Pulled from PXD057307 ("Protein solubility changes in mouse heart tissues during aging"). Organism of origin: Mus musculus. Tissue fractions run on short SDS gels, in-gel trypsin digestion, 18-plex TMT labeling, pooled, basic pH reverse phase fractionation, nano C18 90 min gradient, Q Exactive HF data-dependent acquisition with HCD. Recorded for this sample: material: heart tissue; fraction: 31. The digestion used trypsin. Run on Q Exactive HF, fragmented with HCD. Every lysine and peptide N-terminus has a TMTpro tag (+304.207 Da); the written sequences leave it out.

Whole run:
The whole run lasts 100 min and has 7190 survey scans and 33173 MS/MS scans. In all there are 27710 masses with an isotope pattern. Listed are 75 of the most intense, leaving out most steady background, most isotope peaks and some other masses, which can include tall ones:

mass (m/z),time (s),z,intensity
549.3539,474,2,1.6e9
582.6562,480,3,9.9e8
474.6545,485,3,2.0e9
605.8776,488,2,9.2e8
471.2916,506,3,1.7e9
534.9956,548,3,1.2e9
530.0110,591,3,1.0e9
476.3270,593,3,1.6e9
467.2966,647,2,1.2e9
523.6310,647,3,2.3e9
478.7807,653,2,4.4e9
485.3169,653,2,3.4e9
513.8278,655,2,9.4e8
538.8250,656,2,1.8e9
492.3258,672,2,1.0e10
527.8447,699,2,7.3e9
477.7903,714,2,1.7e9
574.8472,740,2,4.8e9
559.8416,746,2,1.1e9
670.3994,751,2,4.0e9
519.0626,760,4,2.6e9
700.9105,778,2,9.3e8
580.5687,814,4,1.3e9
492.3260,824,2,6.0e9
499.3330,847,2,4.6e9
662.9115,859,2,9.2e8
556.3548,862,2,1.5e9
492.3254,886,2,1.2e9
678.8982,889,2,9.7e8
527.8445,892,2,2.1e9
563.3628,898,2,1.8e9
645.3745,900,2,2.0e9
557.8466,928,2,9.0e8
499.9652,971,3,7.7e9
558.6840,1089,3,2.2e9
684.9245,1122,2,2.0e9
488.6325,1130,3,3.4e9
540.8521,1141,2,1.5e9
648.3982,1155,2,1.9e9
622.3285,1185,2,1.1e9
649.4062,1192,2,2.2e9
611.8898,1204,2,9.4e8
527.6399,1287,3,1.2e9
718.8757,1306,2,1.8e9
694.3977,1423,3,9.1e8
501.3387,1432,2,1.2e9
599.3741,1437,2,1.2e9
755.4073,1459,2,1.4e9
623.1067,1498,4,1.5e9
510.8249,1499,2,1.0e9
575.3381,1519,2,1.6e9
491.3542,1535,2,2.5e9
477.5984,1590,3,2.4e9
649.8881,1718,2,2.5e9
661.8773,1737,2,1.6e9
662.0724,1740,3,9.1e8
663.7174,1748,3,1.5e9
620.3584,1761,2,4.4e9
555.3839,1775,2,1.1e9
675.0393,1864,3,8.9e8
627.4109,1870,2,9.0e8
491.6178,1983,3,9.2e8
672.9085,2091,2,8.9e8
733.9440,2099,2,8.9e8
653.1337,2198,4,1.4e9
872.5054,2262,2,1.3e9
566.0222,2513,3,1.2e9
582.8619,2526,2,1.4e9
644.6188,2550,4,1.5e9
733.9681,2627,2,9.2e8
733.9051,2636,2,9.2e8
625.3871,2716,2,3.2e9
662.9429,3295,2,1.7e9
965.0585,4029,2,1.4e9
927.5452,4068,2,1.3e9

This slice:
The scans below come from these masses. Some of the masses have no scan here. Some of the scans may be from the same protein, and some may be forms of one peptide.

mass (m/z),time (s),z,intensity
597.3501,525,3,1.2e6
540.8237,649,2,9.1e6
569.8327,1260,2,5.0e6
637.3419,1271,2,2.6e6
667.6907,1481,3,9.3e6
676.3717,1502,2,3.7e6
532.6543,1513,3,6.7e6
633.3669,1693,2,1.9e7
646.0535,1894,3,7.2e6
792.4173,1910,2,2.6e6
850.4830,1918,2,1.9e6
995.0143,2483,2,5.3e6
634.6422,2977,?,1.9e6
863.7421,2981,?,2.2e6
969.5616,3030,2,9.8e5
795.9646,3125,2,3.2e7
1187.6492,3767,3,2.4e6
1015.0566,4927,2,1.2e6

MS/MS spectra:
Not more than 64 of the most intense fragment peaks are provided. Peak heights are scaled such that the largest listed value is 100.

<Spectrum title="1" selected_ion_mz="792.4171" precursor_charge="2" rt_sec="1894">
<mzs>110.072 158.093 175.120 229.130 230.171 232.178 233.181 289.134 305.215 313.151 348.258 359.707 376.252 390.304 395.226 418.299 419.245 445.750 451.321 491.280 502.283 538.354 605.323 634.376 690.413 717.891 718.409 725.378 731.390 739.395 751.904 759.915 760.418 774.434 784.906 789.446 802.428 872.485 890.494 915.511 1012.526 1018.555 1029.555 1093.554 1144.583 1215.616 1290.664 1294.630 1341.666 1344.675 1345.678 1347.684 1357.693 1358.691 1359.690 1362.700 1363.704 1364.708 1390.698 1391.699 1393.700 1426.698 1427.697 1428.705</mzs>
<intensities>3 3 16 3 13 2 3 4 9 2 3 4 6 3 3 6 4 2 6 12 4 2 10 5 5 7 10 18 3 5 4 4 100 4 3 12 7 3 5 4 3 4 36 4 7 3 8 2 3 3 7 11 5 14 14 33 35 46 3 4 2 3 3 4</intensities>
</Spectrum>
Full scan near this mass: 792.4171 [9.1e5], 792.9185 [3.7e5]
Interpretation: ADNLATQM[Oxidation]LMR (prob. 0.99)
Protein: Isoform 2 of Sarcalumenin (Srl, Q7TQ48-1) (or a close relative)
Peak annotations:
- precursor-CH4SO²⁺, 760.418
- y(9)-CH4SO, 1029.555
- y(1), 175.120
- b(2), 491.280
- b(5), 789.446
- b(4), 718.409
- b(3), 605.323
- cleaved tag, 305.215
- y(10)-CH4SO, 1144.583
- y(7)-CH4SO, 802.428
- b(1), 376.252
- b(6), 890.494
- a(4), 690.413
- y(8)-CH4SO, 915.511
- b(7), 1018.555
- b(10)-H2O, 1391.699
- y(3), 419.245
- y(9), 1093.554
- y(2)-NH3, 289.134
- y(4)-CH4SO, 502.283
- a(1), 348.258
- y(6)-CH4SO, 731.390
- y(1)-NH3, 158.093
- b(6)-H2O, 872.485

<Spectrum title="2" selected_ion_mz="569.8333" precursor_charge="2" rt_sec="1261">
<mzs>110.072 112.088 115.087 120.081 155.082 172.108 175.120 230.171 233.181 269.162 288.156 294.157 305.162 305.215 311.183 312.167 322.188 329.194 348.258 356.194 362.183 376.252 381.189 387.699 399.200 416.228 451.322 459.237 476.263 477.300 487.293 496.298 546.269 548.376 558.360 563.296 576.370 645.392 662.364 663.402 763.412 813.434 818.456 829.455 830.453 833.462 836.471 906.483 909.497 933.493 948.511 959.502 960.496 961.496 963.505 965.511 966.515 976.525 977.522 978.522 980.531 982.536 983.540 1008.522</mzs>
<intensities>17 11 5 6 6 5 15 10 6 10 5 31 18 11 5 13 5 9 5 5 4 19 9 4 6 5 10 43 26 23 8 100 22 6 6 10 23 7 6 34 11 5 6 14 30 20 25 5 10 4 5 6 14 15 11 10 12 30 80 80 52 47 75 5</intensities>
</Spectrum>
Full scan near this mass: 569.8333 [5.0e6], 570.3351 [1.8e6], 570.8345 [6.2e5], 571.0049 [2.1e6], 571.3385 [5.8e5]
Interpretation: ATVSPGRF (prob. 0.99)
Protein: Transmembrane protein 177 (Tmem177, Q8BPE4)
Peak annotations:
- y(4)-NH3, 459.237
- b(4), 663.402
- y(4), 476.263
- b(3), 576.370
- b(2), 477.300
- y(5)-NH3, 546.269
- b(1), 376.252
- y(2)-NH3, 305.162
- cleaved tag, 305.215
- y(7), 763.412
- imm R-NH3, 112.088
- y(5), 563.296
- b(7)²⁺, 487.293
- b(4)-H2O, 645.392
- b(3)-H2O, 558.360
- y(6), 662.364
- a(3), 548.376
- imm F, 120.081
- y(2), 322.188
- internal PGR, 311.183
- internal TVS, 288.156
- a(1), 348.258
- y(3)-NH3, 362.183

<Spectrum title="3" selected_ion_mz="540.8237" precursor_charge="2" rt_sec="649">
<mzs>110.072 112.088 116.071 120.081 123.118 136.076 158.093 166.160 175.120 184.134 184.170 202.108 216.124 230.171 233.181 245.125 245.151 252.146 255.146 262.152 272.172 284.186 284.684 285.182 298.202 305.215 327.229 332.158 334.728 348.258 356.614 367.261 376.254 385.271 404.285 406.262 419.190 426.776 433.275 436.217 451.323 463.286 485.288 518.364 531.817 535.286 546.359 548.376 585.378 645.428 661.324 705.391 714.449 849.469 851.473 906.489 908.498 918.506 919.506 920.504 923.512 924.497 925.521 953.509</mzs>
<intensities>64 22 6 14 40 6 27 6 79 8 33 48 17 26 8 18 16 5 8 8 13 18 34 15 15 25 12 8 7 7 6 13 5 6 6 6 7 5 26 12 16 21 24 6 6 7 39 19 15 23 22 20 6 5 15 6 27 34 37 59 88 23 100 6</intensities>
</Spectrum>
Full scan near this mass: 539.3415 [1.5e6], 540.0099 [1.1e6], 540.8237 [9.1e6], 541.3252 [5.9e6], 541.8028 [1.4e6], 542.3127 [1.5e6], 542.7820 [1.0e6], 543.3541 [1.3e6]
Interpretation: AGIVSSSR (prob. 0.99)
Protein: ABI family member 3 binding protein (Abi3bp, A0A338P6S8)
Peak annotations:
- y(1), 175.120
- b(3), 546.359
- y(1)-NH3, 158.093
- b(2), 433.275
- cleaved tag, 305.215
- b(4), 645.428
- imm R-NH3, 112.088
- y(7), 705.391
- y(2)-NH3, 245.125
- y(4), 436.217
- y(2), 262.152
- y(3)-NH3, 332.158
- y(4)-NH3, 419.190
- y(5), 535.286
- a(1), 348.258
- precursor-H2O²⁺, 531.817
- b(5)-H2O, 714.449
- a(3), 518.364
- b(1), 376.254

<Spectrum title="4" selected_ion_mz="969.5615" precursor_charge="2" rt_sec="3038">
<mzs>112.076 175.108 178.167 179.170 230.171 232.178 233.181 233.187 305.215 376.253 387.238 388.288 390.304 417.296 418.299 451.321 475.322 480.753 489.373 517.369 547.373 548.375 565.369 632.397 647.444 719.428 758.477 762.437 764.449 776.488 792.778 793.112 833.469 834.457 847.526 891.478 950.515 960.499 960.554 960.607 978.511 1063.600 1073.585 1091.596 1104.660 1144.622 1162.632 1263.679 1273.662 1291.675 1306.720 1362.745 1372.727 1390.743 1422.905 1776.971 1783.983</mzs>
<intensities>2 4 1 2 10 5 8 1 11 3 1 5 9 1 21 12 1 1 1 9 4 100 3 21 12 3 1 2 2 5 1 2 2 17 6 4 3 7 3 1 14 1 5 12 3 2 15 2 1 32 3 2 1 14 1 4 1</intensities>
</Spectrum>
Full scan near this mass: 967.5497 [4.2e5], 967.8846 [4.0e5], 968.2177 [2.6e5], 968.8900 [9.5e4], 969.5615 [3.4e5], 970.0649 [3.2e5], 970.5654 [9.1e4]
Interpretation: LVDSDGSLAEVPK (prob. 0.99)
Protein: Metalloreductase STEAP3 (Steap3, Q8CI59)
Peak annotations:
- y(2), 548.375
- b(10), 1291.675
- b(3), 632.397
- b(1), 418.299
- b(5), 834.457
- b(9), 1162.632
- b(11), 1390.743
- b(7), 978.511
- b(8), 1091.596
- y(1), 451.321
- y(3), 647.444
- cleaved tag, 305.215
- b(2), 517.369
- a(1), 390.304
- b(7)-H2O, 960.499
- y(5), 847.526
- y(4), 776.488
- b(8)-H2O, 1073.585
- b(6), 891.478
- b(4), 719.428
- y(8), 1104.660
- a(7), 950.515
- y(10), 1306.720
- precursor-H2O²⁺, 960.554
- a(10), 1263.679
- b(9)-H2O, 1144.622
- a(11), 1362.745
- y(6), 960.607
- a(8), 1063.600
- y(4)-H2O, 758.477
- b(11)-H2O, 1372.727
- b(10)-H2O, 1273.662
- a(2), 489.373

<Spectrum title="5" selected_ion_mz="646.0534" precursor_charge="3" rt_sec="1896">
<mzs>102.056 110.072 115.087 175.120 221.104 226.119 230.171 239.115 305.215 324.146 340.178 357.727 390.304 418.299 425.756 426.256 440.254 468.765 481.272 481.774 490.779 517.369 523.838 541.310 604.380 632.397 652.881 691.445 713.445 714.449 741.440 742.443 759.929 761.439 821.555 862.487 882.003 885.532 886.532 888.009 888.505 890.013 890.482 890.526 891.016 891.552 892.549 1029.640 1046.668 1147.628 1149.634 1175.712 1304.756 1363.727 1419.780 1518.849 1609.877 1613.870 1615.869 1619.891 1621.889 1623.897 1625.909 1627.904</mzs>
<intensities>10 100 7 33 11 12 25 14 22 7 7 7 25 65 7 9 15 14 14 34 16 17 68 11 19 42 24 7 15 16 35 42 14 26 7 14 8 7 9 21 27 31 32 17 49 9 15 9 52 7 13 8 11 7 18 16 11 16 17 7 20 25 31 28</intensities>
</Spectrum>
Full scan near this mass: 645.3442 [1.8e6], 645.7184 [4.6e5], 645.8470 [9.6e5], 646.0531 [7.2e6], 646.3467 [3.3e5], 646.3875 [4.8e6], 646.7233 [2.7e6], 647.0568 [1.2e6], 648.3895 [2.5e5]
Interpretation: LVDEEPQLTKR (prob. 0.99)
Protein: ATP-binding cassette sub-family F member 2 (Abcf2, Q99LE6)
Peak annotations:
- y(6)²⁺, 523.838
- b(1), 418.299
- y(6), 1046.668
- b(3), 632.397
- y(1), 175.120
- b(5), 890.482
- b(4), 761.439
- a(1), 390.304
- y(8)²⁺, 652.881
- cleaved tag, 305.215
- y(9), 1419.780
- b(2), 517.369
- y(10), 1518.849
- internal PQLT, 440.254
- y(10)²⁺, 759.929
- a(5), 862.487
- y(8), 1304.756
- imm E, 102.056
- y(6)-NH3, 1029.640
- y(7), 1175.712
- y(3)-NH3, 691.445
- y(4), 821.555

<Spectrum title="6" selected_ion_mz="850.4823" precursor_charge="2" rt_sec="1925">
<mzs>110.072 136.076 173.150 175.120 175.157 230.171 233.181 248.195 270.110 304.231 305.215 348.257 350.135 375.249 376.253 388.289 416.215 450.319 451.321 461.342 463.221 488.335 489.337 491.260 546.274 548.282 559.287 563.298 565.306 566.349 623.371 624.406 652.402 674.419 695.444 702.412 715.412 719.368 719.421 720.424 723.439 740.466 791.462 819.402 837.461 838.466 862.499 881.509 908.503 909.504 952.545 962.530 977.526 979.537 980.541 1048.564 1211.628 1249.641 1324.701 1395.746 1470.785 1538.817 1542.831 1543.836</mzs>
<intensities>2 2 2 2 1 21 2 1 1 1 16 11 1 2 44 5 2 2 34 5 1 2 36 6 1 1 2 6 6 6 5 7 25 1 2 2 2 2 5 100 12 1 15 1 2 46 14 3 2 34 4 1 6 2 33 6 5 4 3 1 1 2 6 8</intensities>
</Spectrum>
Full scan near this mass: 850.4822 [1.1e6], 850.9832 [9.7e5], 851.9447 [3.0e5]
Interpretation: ALYADAAPGDK (prob. 0.99)
Protein: Isoform 2 of Sarcalumenin (Srl, Q7TQ48-1)
Peak annotations:
- y(4), 720.424
- b(5), 838.466
- b(1), 376.253
- b(2), 489.337
- y(1), 451.321
- b(6), 909.504
- b(7), 980.541
- b(3), 652.402
- cleaved tag, 305.215
- y(5), 791.462
- y(6), 862.499
- b(4), 723.439
- a(1), 348.257
- a(3), 624.406
- y(7), 977.526
- y(8), 1048.564
- y(2), 566.349
- a(2), 461.342
- y(3), 623.371
- y(9), 1211.628
- a(7), 952.545
- b(10), 1249.641
- a(6), 881.509
- y(10), 1324.701
- imm Y, 136.076
- a(4), 695.444
- y(4)-H2O, 702.412
- internal PGD, 270.110
- b(7)-H2O, 962.530
- internal YAD, 350.135
- internal LYAD, 463.221

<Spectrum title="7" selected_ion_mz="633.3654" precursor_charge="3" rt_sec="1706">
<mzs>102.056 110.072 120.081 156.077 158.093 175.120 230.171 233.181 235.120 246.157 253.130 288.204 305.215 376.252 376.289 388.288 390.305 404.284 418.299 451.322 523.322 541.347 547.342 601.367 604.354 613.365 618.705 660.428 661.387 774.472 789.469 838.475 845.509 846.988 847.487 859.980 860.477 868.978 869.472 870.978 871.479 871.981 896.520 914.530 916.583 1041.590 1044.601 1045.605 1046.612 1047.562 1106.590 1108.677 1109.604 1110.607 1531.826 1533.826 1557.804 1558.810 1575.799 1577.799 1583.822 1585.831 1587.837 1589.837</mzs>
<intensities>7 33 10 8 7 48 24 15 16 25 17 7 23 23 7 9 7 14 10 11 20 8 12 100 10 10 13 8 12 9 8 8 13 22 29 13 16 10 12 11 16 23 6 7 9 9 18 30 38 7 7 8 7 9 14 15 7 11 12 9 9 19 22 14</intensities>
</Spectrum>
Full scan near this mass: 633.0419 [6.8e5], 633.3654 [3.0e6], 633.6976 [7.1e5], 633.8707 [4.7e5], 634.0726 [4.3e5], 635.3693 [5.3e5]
Interpretation: LELEENQMKR (prob. 0.90)
Protein: ATP-binding cassette sub-family F member 2 (Abcf2, Q99LE6)
Peak annotations:
- y(1), 175.120
- cleaved tag, 305.215
- b(2), 547.342
- b(1), 418.299
- y(6) isotope, 1110.607
- b(4), 789.469
- b(3), 660.428
- imm E, 102.056
- y(6), 1109.604
- y(1)-NH3, 158.093
- a(1), 390.305

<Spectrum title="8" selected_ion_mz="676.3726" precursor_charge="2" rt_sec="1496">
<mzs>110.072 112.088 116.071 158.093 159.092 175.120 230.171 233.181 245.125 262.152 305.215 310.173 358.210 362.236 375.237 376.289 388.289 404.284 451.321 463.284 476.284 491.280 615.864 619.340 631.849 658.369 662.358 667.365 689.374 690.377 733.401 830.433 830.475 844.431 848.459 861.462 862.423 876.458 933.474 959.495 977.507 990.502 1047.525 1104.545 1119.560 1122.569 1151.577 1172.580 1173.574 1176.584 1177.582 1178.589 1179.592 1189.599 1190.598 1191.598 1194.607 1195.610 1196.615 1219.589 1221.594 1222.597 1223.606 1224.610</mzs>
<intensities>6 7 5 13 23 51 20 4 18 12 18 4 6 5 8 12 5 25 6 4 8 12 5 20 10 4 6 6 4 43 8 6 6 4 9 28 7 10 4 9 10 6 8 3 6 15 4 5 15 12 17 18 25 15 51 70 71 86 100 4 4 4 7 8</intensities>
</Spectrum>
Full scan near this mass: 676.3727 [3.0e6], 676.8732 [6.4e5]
Interpretation: GEQAWTLSR (prob. 0.99)
Protein: Protein zyg-11 homolog B (Zyg11b, Q3UFS0)
Peak annotations:
- y(1), 175.120
- b(4), 690.377
- y(7), 861.462
- imm W, 159.092
- b(3), 619.340
- y(2)-NH3, 245.125
- cleaved tag, 305.215
- y(1)-NH3, 158.093
- b(2), 491.280
- y(2), 262.152
- b(6), 977.507
- b(5), 876.458
- b(6)-H2O, 959.495
- a(5), 848.459
- y(4), 476.284
- y(3), 375.237
- y(6), 733.401
- imm R-NH3, 112.088
- precursor-H2O²⁺, 667.365
- y(5), 662.358
- y(8), 990.502
- y(3)-NH3, 358.210
- b(1), 362.236
- a(2), 463.284
- y(7)-NH3, 844.431

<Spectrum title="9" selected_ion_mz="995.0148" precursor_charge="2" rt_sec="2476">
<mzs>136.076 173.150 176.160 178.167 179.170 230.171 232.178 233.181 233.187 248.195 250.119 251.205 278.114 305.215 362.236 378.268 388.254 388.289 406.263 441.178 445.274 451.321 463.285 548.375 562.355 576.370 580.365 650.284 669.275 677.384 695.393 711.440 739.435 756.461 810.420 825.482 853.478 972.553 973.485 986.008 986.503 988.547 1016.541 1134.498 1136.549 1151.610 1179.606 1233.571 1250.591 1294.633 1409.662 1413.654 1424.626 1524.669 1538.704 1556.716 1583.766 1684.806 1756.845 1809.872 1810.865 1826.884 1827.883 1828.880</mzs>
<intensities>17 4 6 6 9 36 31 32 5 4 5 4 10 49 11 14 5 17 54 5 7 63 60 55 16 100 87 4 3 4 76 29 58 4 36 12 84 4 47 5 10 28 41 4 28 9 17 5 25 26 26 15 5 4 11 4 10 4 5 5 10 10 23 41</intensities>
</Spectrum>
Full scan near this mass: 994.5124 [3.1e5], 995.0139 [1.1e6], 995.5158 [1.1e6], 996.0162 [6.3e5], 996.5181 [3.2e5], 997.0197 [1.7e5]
Interpretation: TGLYNYYDDEK (prob. 0.99)
Protein: Serpin H1 (Serpinh1, P19324)
Peak annotations:
- b(3), 576.370
- y(2), 580.365
- b(5), 853.478
- y(3), 695.393
- y(1), 451.321
- b(2), 463.285
- b(4), 739.435
- a(3), 548.375
- b(1), 406.263
- cleaved tag, 305.215
- y(5), 973.485
- b(6), 1016.541
- y(4), 810.420
- a(4), 711.440
- a(6), 988.547
- y(6), 1136.549
- b(8), 1294.633
- b(9), 1409.662
- y(7), 1250.591
- imm Y, 136.076
- b(7), 1179.606
- y(2)-H2O, 562.355
- y(8), 1413.654
- a(1), 378.268
- a(5), 825.482
- b(10), 1538.704
- internal YN, 278.114
- y(10), 1583.766
- precursor-NH3²⁺, 986.503
- a(7), 1151.610
- b(2)-H2O, 445.274
- y(7)-NH3, 1233.571
- internal YN-CO, 250.119
- precursor-H2O²⁺, 986.008
- internal YNY, 441.178
- y(3)-H2O, 677.384

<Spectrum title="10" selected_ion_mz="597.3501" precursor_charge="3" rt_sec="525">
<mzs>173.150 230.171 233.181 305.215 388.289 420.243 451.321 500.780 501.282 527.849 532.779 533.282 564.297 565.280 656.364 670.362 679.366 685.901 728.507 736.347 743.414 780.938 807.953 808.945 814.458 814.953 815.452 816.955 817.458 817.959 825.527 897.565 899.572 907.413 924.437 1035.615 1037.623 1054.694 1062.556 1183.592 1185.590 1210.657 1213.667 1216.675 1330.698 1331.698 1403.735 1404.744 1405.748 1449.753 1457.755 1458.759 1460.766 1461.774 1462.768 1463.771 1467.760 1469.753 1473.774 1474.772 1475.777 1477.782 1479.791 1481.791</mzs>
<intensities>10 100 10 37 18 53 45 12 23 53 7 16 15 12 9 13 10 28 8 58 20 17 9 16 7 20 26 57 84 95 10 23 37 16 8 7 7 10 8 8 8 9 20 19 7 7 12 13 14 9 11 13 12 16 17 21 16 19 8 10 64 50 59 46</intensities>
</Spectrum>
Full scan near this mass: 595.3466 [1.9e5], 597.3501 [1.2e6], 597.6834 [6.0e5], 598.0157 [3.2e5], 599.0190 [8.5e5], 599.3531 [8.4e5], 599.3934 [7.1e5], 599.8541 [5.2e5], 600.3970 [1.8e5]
Interpretation: DGSGDGNKK (prob. 0.95)
Protein: ATP-dependent clpX-like chaperone, mitochondrial (Clpx, Q9JHS4)
Peak annotations:
- b(5), 736.347
- b(1), 420.243
- y(4)²⁺, 527.849
- y(1), 451.321
- cleaved tag, 305.215
- y(8)²⁺, 685.901
- b(7), 907.413
- b(3), 564.297
- b(8)²⁺, 670.362
- y(4), 1054.694

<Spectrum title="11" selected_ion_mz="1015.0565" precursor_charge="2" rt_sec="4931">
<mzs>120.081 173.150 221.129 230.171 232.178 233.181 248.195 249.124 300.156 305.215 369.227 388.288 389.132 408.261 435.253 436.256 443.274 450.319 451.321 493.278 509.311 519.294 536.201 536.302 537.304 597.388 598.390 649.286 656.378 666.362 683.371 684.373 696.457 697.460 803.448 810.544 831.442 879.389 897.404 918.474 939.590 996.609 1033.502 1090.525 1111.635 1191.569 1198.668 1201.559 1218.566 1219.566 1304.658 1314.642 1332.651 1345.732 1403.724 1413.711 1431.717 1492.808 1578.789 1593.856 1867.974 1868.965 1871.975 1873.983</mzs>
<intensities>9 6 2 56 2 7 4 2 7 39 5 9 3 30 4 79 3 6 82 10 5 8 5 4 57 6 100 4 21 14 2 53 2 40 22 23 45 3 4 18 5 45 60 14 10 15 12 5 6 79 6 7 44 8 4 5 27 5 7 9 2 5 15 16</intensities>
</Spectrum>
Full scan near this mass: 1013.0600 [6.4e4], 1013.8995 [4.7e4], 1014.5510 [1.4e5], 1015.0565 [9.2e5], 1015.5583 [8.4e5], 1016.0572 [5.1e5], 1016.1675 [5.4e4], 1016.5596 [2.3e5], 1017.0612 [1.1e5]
Interpretation: MTFFSDGELVFK (prob. 0.99)
Protein: Isoform 2 of Sarcalumenin (Srl, Q7TQ48-1) (or a close relative)
Peak annotations:
- y(2), 598.390
- y(1), 451.321
- b(1), 436.256
- b(8), 1219.566
- b(6), 1033.502
- b(2), 537.304
- b(3), 684.373
- b(4), 831.442
- y(6), 996.609
- b(9), 1332.651
- y(3), 697.460
- cleaved tag, 305.215
- a(1), 408.261
- b(10), 1431.717
- y(4), 810.544
- a(4), 803.448
- a(3), 656.378
- b(5), 918.474
- a(8), 1191.569
- b(3)-H2O, 666.362
- b(7), 1090.525
- y(8), 1198.668
- y(7), 1111.635
- y(11), 1593.856
- imm F, 120.081
- b(2)-H2O, 519.294
- y(9), 1345.732
- internal GEL, 300.156
- b(9)-H2O, 1314.642
- b(11), 1578.789
- a(9), 1304.658
- b(10)-H2O, 1413.711
- a(2), 509.311
- y(5), 939.590
- b(8)-H2O, 1201.559
- y(10), 1492.808
- a(10), 1403.724
- internal SDGE, 389.132
- internal TF, 249.124
- internal TF-CO, 221.129

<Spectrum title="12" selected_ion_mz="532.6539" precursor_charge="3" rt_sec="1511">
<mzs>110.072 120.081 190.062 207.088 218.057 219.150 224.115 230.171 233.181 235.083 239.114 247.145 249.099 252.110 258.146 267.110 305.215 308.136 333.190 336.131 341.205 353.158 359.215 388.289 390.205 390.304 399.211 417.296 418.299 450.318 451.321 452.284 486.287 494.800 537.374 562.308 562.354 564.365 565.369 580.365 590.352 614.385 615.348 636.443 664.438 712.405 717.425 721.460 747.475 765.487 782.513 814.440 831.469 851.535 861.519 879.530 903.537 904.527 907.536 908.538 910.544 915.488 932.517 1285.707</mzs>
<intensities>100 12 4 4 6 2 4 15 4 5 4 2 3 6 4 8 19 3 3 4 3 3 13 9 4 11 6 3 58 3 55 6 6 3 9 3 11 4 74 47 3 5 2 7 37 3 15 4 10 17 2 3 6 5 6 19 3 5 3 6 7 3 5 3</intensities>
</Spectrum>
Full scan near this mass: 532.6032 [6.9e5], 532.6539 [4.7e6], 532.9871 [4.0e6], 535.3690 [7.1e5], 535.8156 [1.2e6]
Interpretation: LFVTNHEK (prob. 0.99)
Protein: Mannose-binding protein A (Mbl1, P39039)
Peak annotations:
- imm H, 110.072
- b(2), 565.369
- b(1), 418.299
- y(1), 451.321
- y(2), 580.365
- b(3), 664.438
- b(5), 879.530
- cleaved tag, 305.215
- b(4), 765.487
- y(3), 717.425
- y(3)²⁺, 359.215
- imm F, 120.081
- a(1), 390.304
- y(2)-H2O, 562.354
- b(4)-H2O, 747.475
- a(2), 537.374
- internal HE, 267.110
- a(3), 636.443
- b(5)-H2O, 861.519
- internal NH, 252.110
- y(4), 831.469
- a(5), 851.535
- y(5), 932.517
- internal HE-CO, 239.114
- internal NH-CO, 224.115
- y(4)-NH3, 814.440
- internal HE-H2O, 249.099
- y(5)-NH3, 915.488
- internal TNH, 353.158
- internal FV, 247.145
- internal FV-CO, 219.150

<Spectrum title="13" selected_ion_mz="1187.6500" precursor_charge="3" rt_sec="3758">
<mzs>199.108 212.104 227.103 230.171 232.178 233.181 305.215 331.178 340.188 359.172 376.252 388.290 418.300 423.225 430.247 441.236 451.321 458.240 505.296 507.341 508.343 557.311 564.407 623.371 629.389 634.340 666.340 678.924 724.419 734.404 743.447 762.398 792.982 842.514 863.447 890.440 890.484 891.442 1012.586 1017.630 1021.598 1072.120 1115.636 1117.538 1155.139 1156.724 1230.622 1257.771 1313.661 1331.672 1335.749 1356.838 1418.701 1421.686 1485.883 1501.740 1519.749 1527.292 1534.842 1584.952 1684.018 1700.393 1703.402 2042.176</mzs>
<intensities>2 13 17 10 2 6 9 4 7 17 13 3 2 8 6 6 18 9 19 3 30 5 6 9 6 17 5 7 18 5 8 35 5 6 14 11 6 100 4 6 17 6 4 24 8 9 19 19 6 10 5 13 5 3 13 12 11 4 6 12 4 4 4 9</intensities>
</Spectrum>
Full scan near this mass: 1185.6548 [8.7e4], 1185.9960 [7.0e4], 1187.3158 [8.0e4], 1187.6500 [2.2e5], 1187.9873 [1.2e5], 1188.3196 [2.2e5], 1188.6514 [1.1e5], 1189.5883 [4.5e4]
Interpretation: AEEQEPELTSTPNFVVEVTKTDGK (prob. 0.99)
Protein: Complement component 1 Q subcomponent-binding protein, mitochondrial (C1qbp, Q8R5L1)
Peak annotations:
- b(5), 891.442
- b(4), 762.398
- y(2), 508.343
- b(7), 1117.538
- b(8), 1230.622
- b(2), 505.296
- y(6), 1257.771
- y(1), 451.321
- y(4), 724.419
- b(3), 634.340
- internal EP, 227.103
- internal PNF, 359.172
- y(13)²⁺, 1021.598
- a(5), 863.447
- internal PN, 212.104
- y(8), 1485.883
- b(1), 376.252
- y(7), 1356.838
- b(11)-H2O, 1501.740
- y(9), 1584.952
- b(11), 1519.749
- b(9), 1331.672
- cleaved tag, 305.215
- y(3), 623.371
- y(13), 2042.176
- y(5), 1156.724
- internal PNFV, 458.240
- y(8)²⁺, 743.447
- internal PEL, 340.188
- y(7)²⁺, 678.924
- y(10)²⁺, 842.514
- internal PELT, 441.236
- y(6)²⁺, 629.389
- b(9)-H2O, 1313.661
- y(14)²⁺, 1072.120
- y(19)²⁺, 1335.749
- b(10), 1418.701
- y(9)²⁺, 792.982
- a(4), 734.404
- internal PNFVV, 557.311
- b(22)²⁺, 1527.292
- y(10), 1684.018
- y(15)²⁺, 1115.636
- y(13)-H2O²⁺, 1012.586
- internal TP, 199.108

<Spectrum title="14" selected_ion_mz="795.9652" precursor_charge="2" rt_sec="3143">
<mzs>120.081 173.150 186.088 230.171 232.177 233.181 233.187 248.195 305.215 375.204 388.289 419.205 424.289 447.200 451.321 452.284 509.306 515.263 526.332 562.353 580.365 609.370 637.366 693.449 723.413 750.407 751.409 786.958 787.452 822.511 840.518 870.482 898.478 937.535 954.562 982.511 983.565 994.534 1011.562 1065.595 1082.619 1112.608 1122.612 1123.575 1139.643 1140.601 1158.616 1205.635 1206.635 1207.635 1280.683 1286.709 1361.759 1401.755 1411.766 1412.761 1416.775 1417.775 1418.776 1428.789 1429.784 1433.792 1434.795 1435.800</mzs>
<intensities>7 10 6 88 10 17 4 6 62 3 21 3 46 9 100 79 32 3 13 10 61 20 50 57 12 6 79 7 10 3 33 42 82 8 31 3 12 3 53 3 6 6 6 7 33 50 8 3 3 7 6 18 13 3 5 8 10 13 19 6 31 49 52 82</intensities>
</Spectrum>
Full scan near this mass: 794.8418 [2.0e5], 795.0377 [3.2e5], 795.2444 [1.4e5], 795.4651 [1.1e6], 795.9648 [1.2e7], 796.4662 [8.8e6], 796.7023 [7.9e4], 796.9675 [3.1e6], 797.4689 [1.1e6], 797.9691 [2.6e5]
Interpretation: FGQNFLEK (prob. 0.99)
Protein: Isoform 2 of Sarcalumenin (Srl, Q7TQ48-1) (or a close relative)
Peak annotations:
- y(1), 451.321
- b(5), 898.478
- b(1), 452.284
- b(4), 751.409
- cleaved tag, 305.215
- y(2), 580.365
- y(3), 693.449
- b(6), 1011.562
- b(3), 637.366
- b(7), 1140.601
- a(1), 424.289
- a(5), 870.482
- y(4), 840.518
- y(7), 1139.643
- b(2), 509.306
- y(5), 954.562
- a(3), 609.370
- a(6), 983.565
- a(4), 723.413
- y(2)-H2O, 562.353
- precursor-NH3²⁺, 787.452
- internal GQNF, 447.200
- y(5)-NH3, 937.535
- precursor-H2O²⁺, 786.958
- imm F, 120.081
- b(7)-NH3, 1123.575
- a(7), 1112.608
- internal GQ, 186.088
- y(6), 1082.619
- b(6)-NH3, 994.534
- y(6)-NH3, 1065.595
- y(4)-H2O, 822.511
- internal NFL, 375.204

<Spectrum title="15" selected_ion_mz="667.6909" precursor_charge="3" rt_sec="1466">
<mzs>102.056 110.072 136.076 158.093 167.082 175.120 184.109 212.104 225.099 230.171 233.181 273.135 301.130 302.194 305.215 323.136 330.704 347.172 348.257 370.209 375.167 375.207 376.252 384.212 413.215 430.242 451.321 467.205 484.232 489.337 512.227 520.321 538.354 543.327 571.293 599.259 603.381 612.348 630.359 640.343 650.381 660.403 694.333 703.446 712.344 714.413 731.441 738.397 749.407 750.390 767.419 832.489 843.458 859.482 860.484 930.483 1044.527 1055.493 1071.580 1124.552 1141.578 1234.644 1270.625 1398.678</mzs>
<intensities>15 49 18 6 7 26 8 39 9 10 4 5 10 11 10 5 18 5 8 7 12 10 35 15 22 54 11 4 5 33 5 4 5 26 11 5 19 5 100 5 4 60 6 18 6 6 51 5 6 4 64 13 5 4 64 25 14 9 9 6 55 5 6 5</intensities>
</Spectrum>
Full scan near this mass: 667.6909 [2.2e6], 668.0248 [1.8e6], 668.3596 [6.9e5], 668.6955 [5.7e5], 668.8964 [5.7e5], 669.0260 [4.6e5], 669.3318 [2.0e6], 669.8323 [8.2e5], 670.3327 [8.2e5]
Interpretation: ALNGAEPNYHSLPSAR (prob. 0.99)
Protein: Ragulator complex protein LAMTOR1 (Lamtor1, Q9CQ22)
Peak annotations:
- y(6), 630.359
- y(7), 767.419
- b(6), 860.484
- b(4), 660.403
- y(10), 1141.578
- y(4), 430.242
- b(5), 731.441
- imm H, 110.072
- internal PN, 212.104
- b(1), 376.252
- b(2), 489.337
- y(1), 175.120
- y(5), 543.327
- y(8), 930.483
- y(4)-NH3, 413.215
- b(3), 603.381
- a(5), 703.446
- imm Y, 136.076
- y(7)²⁺, 384.212
- imm E, 102.056
- y(9), 1044.527
- a(6), 832.489
- internal PNY, 375.167
- y(10)²⁺, 571.293
- y(7)-H2O²⁺, 375.207
- internal YH, 301.130
- cleaved tag, 305.215
- b(8), 1071.580
- internal HS, 225.099
- internal PN-CO, 184.109
- a(1), 348.257
- y(10)-NH3, 1124.552
- y(7)-H2O, 749.407
- internal PNYHSL, 712.344
- b(5)-NH3, 714.413
- y(1)-NH3, 158.093
- y(11), 1270.625
- internal PNYHS, 599.259
- y(6)-H2O, 612.348
- b(6)-NH3, 843.458
- internal YH-CO, 273.135
- b(9), 1234.644
- y(13), 1398.678
- internal PNYH, 512.227
- y(7)-NH3, 750.390

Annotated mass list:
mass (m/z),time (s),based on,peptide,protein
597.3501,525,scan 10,DGSGDGNKK,Clpx
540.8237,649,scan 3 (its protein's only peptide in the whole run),AGIVSSSR,Abi3bp (rests on one peptide)
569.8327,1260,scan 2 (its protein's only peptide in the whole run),ATVSPGRF,Tmem177 (rests on one peptide)
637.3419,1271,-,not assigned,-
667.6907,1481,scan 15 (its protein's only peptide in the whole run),ALNGAEPNYHSLPSAR,Lamtor1 (rests on one peptide)
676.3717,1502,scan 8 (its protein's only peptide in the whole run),GEQAWTLSR,Zyg11b (rests on one peptide)
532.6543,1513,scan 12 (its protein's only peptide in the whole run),LFVTNHEK,Mbl1 (rests on one peptide)
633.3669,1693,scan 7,LELEENQMKR,Abcf2
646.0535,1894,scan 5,LVDEEPQLTKR,Abcf2
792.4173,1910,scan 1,ADNLATQM[Oxidation]LMR,Srl (or a close relative)
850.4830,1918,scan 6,ALYADAAPGDK,Srl
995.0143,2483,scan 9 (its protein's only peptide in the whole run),TGLYNYYDDEK,Serpinh1 (rests on one peptide)
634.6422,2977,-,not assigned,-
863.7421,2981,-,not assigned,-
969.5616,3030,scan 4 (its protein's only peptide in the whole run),LVDSDGSLAEVPK,Steap3 (rests on one peptide)
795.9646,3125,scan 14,FGQNFLEK,Srl (or a close relative)
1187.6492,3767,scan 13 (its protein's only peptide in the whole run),AEEQEPELTSTPNFVVEVTKTDGK,C1qbp (rests on one peptide)
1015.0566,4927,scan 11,MTFFSDGELVFK,Srl (or a close relative)

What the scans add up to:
- Scans 1, 6, 11 and 14: 4 peptides of Isoform 2 of Sarcalumenin (Srl, Q7TQ48-1). These scans cover residues 54-64, 602-609, 694-704 and 795-806 of its 910 residues. 3 of the peptides could also come from a close relative.
- Scans 5 and 7: 2 peptides of ATP-binding cassette sub-family F member 2 (Abcf2, Q99LE6). These scans cover residues 323-332 and 614-624 of its 628 residues.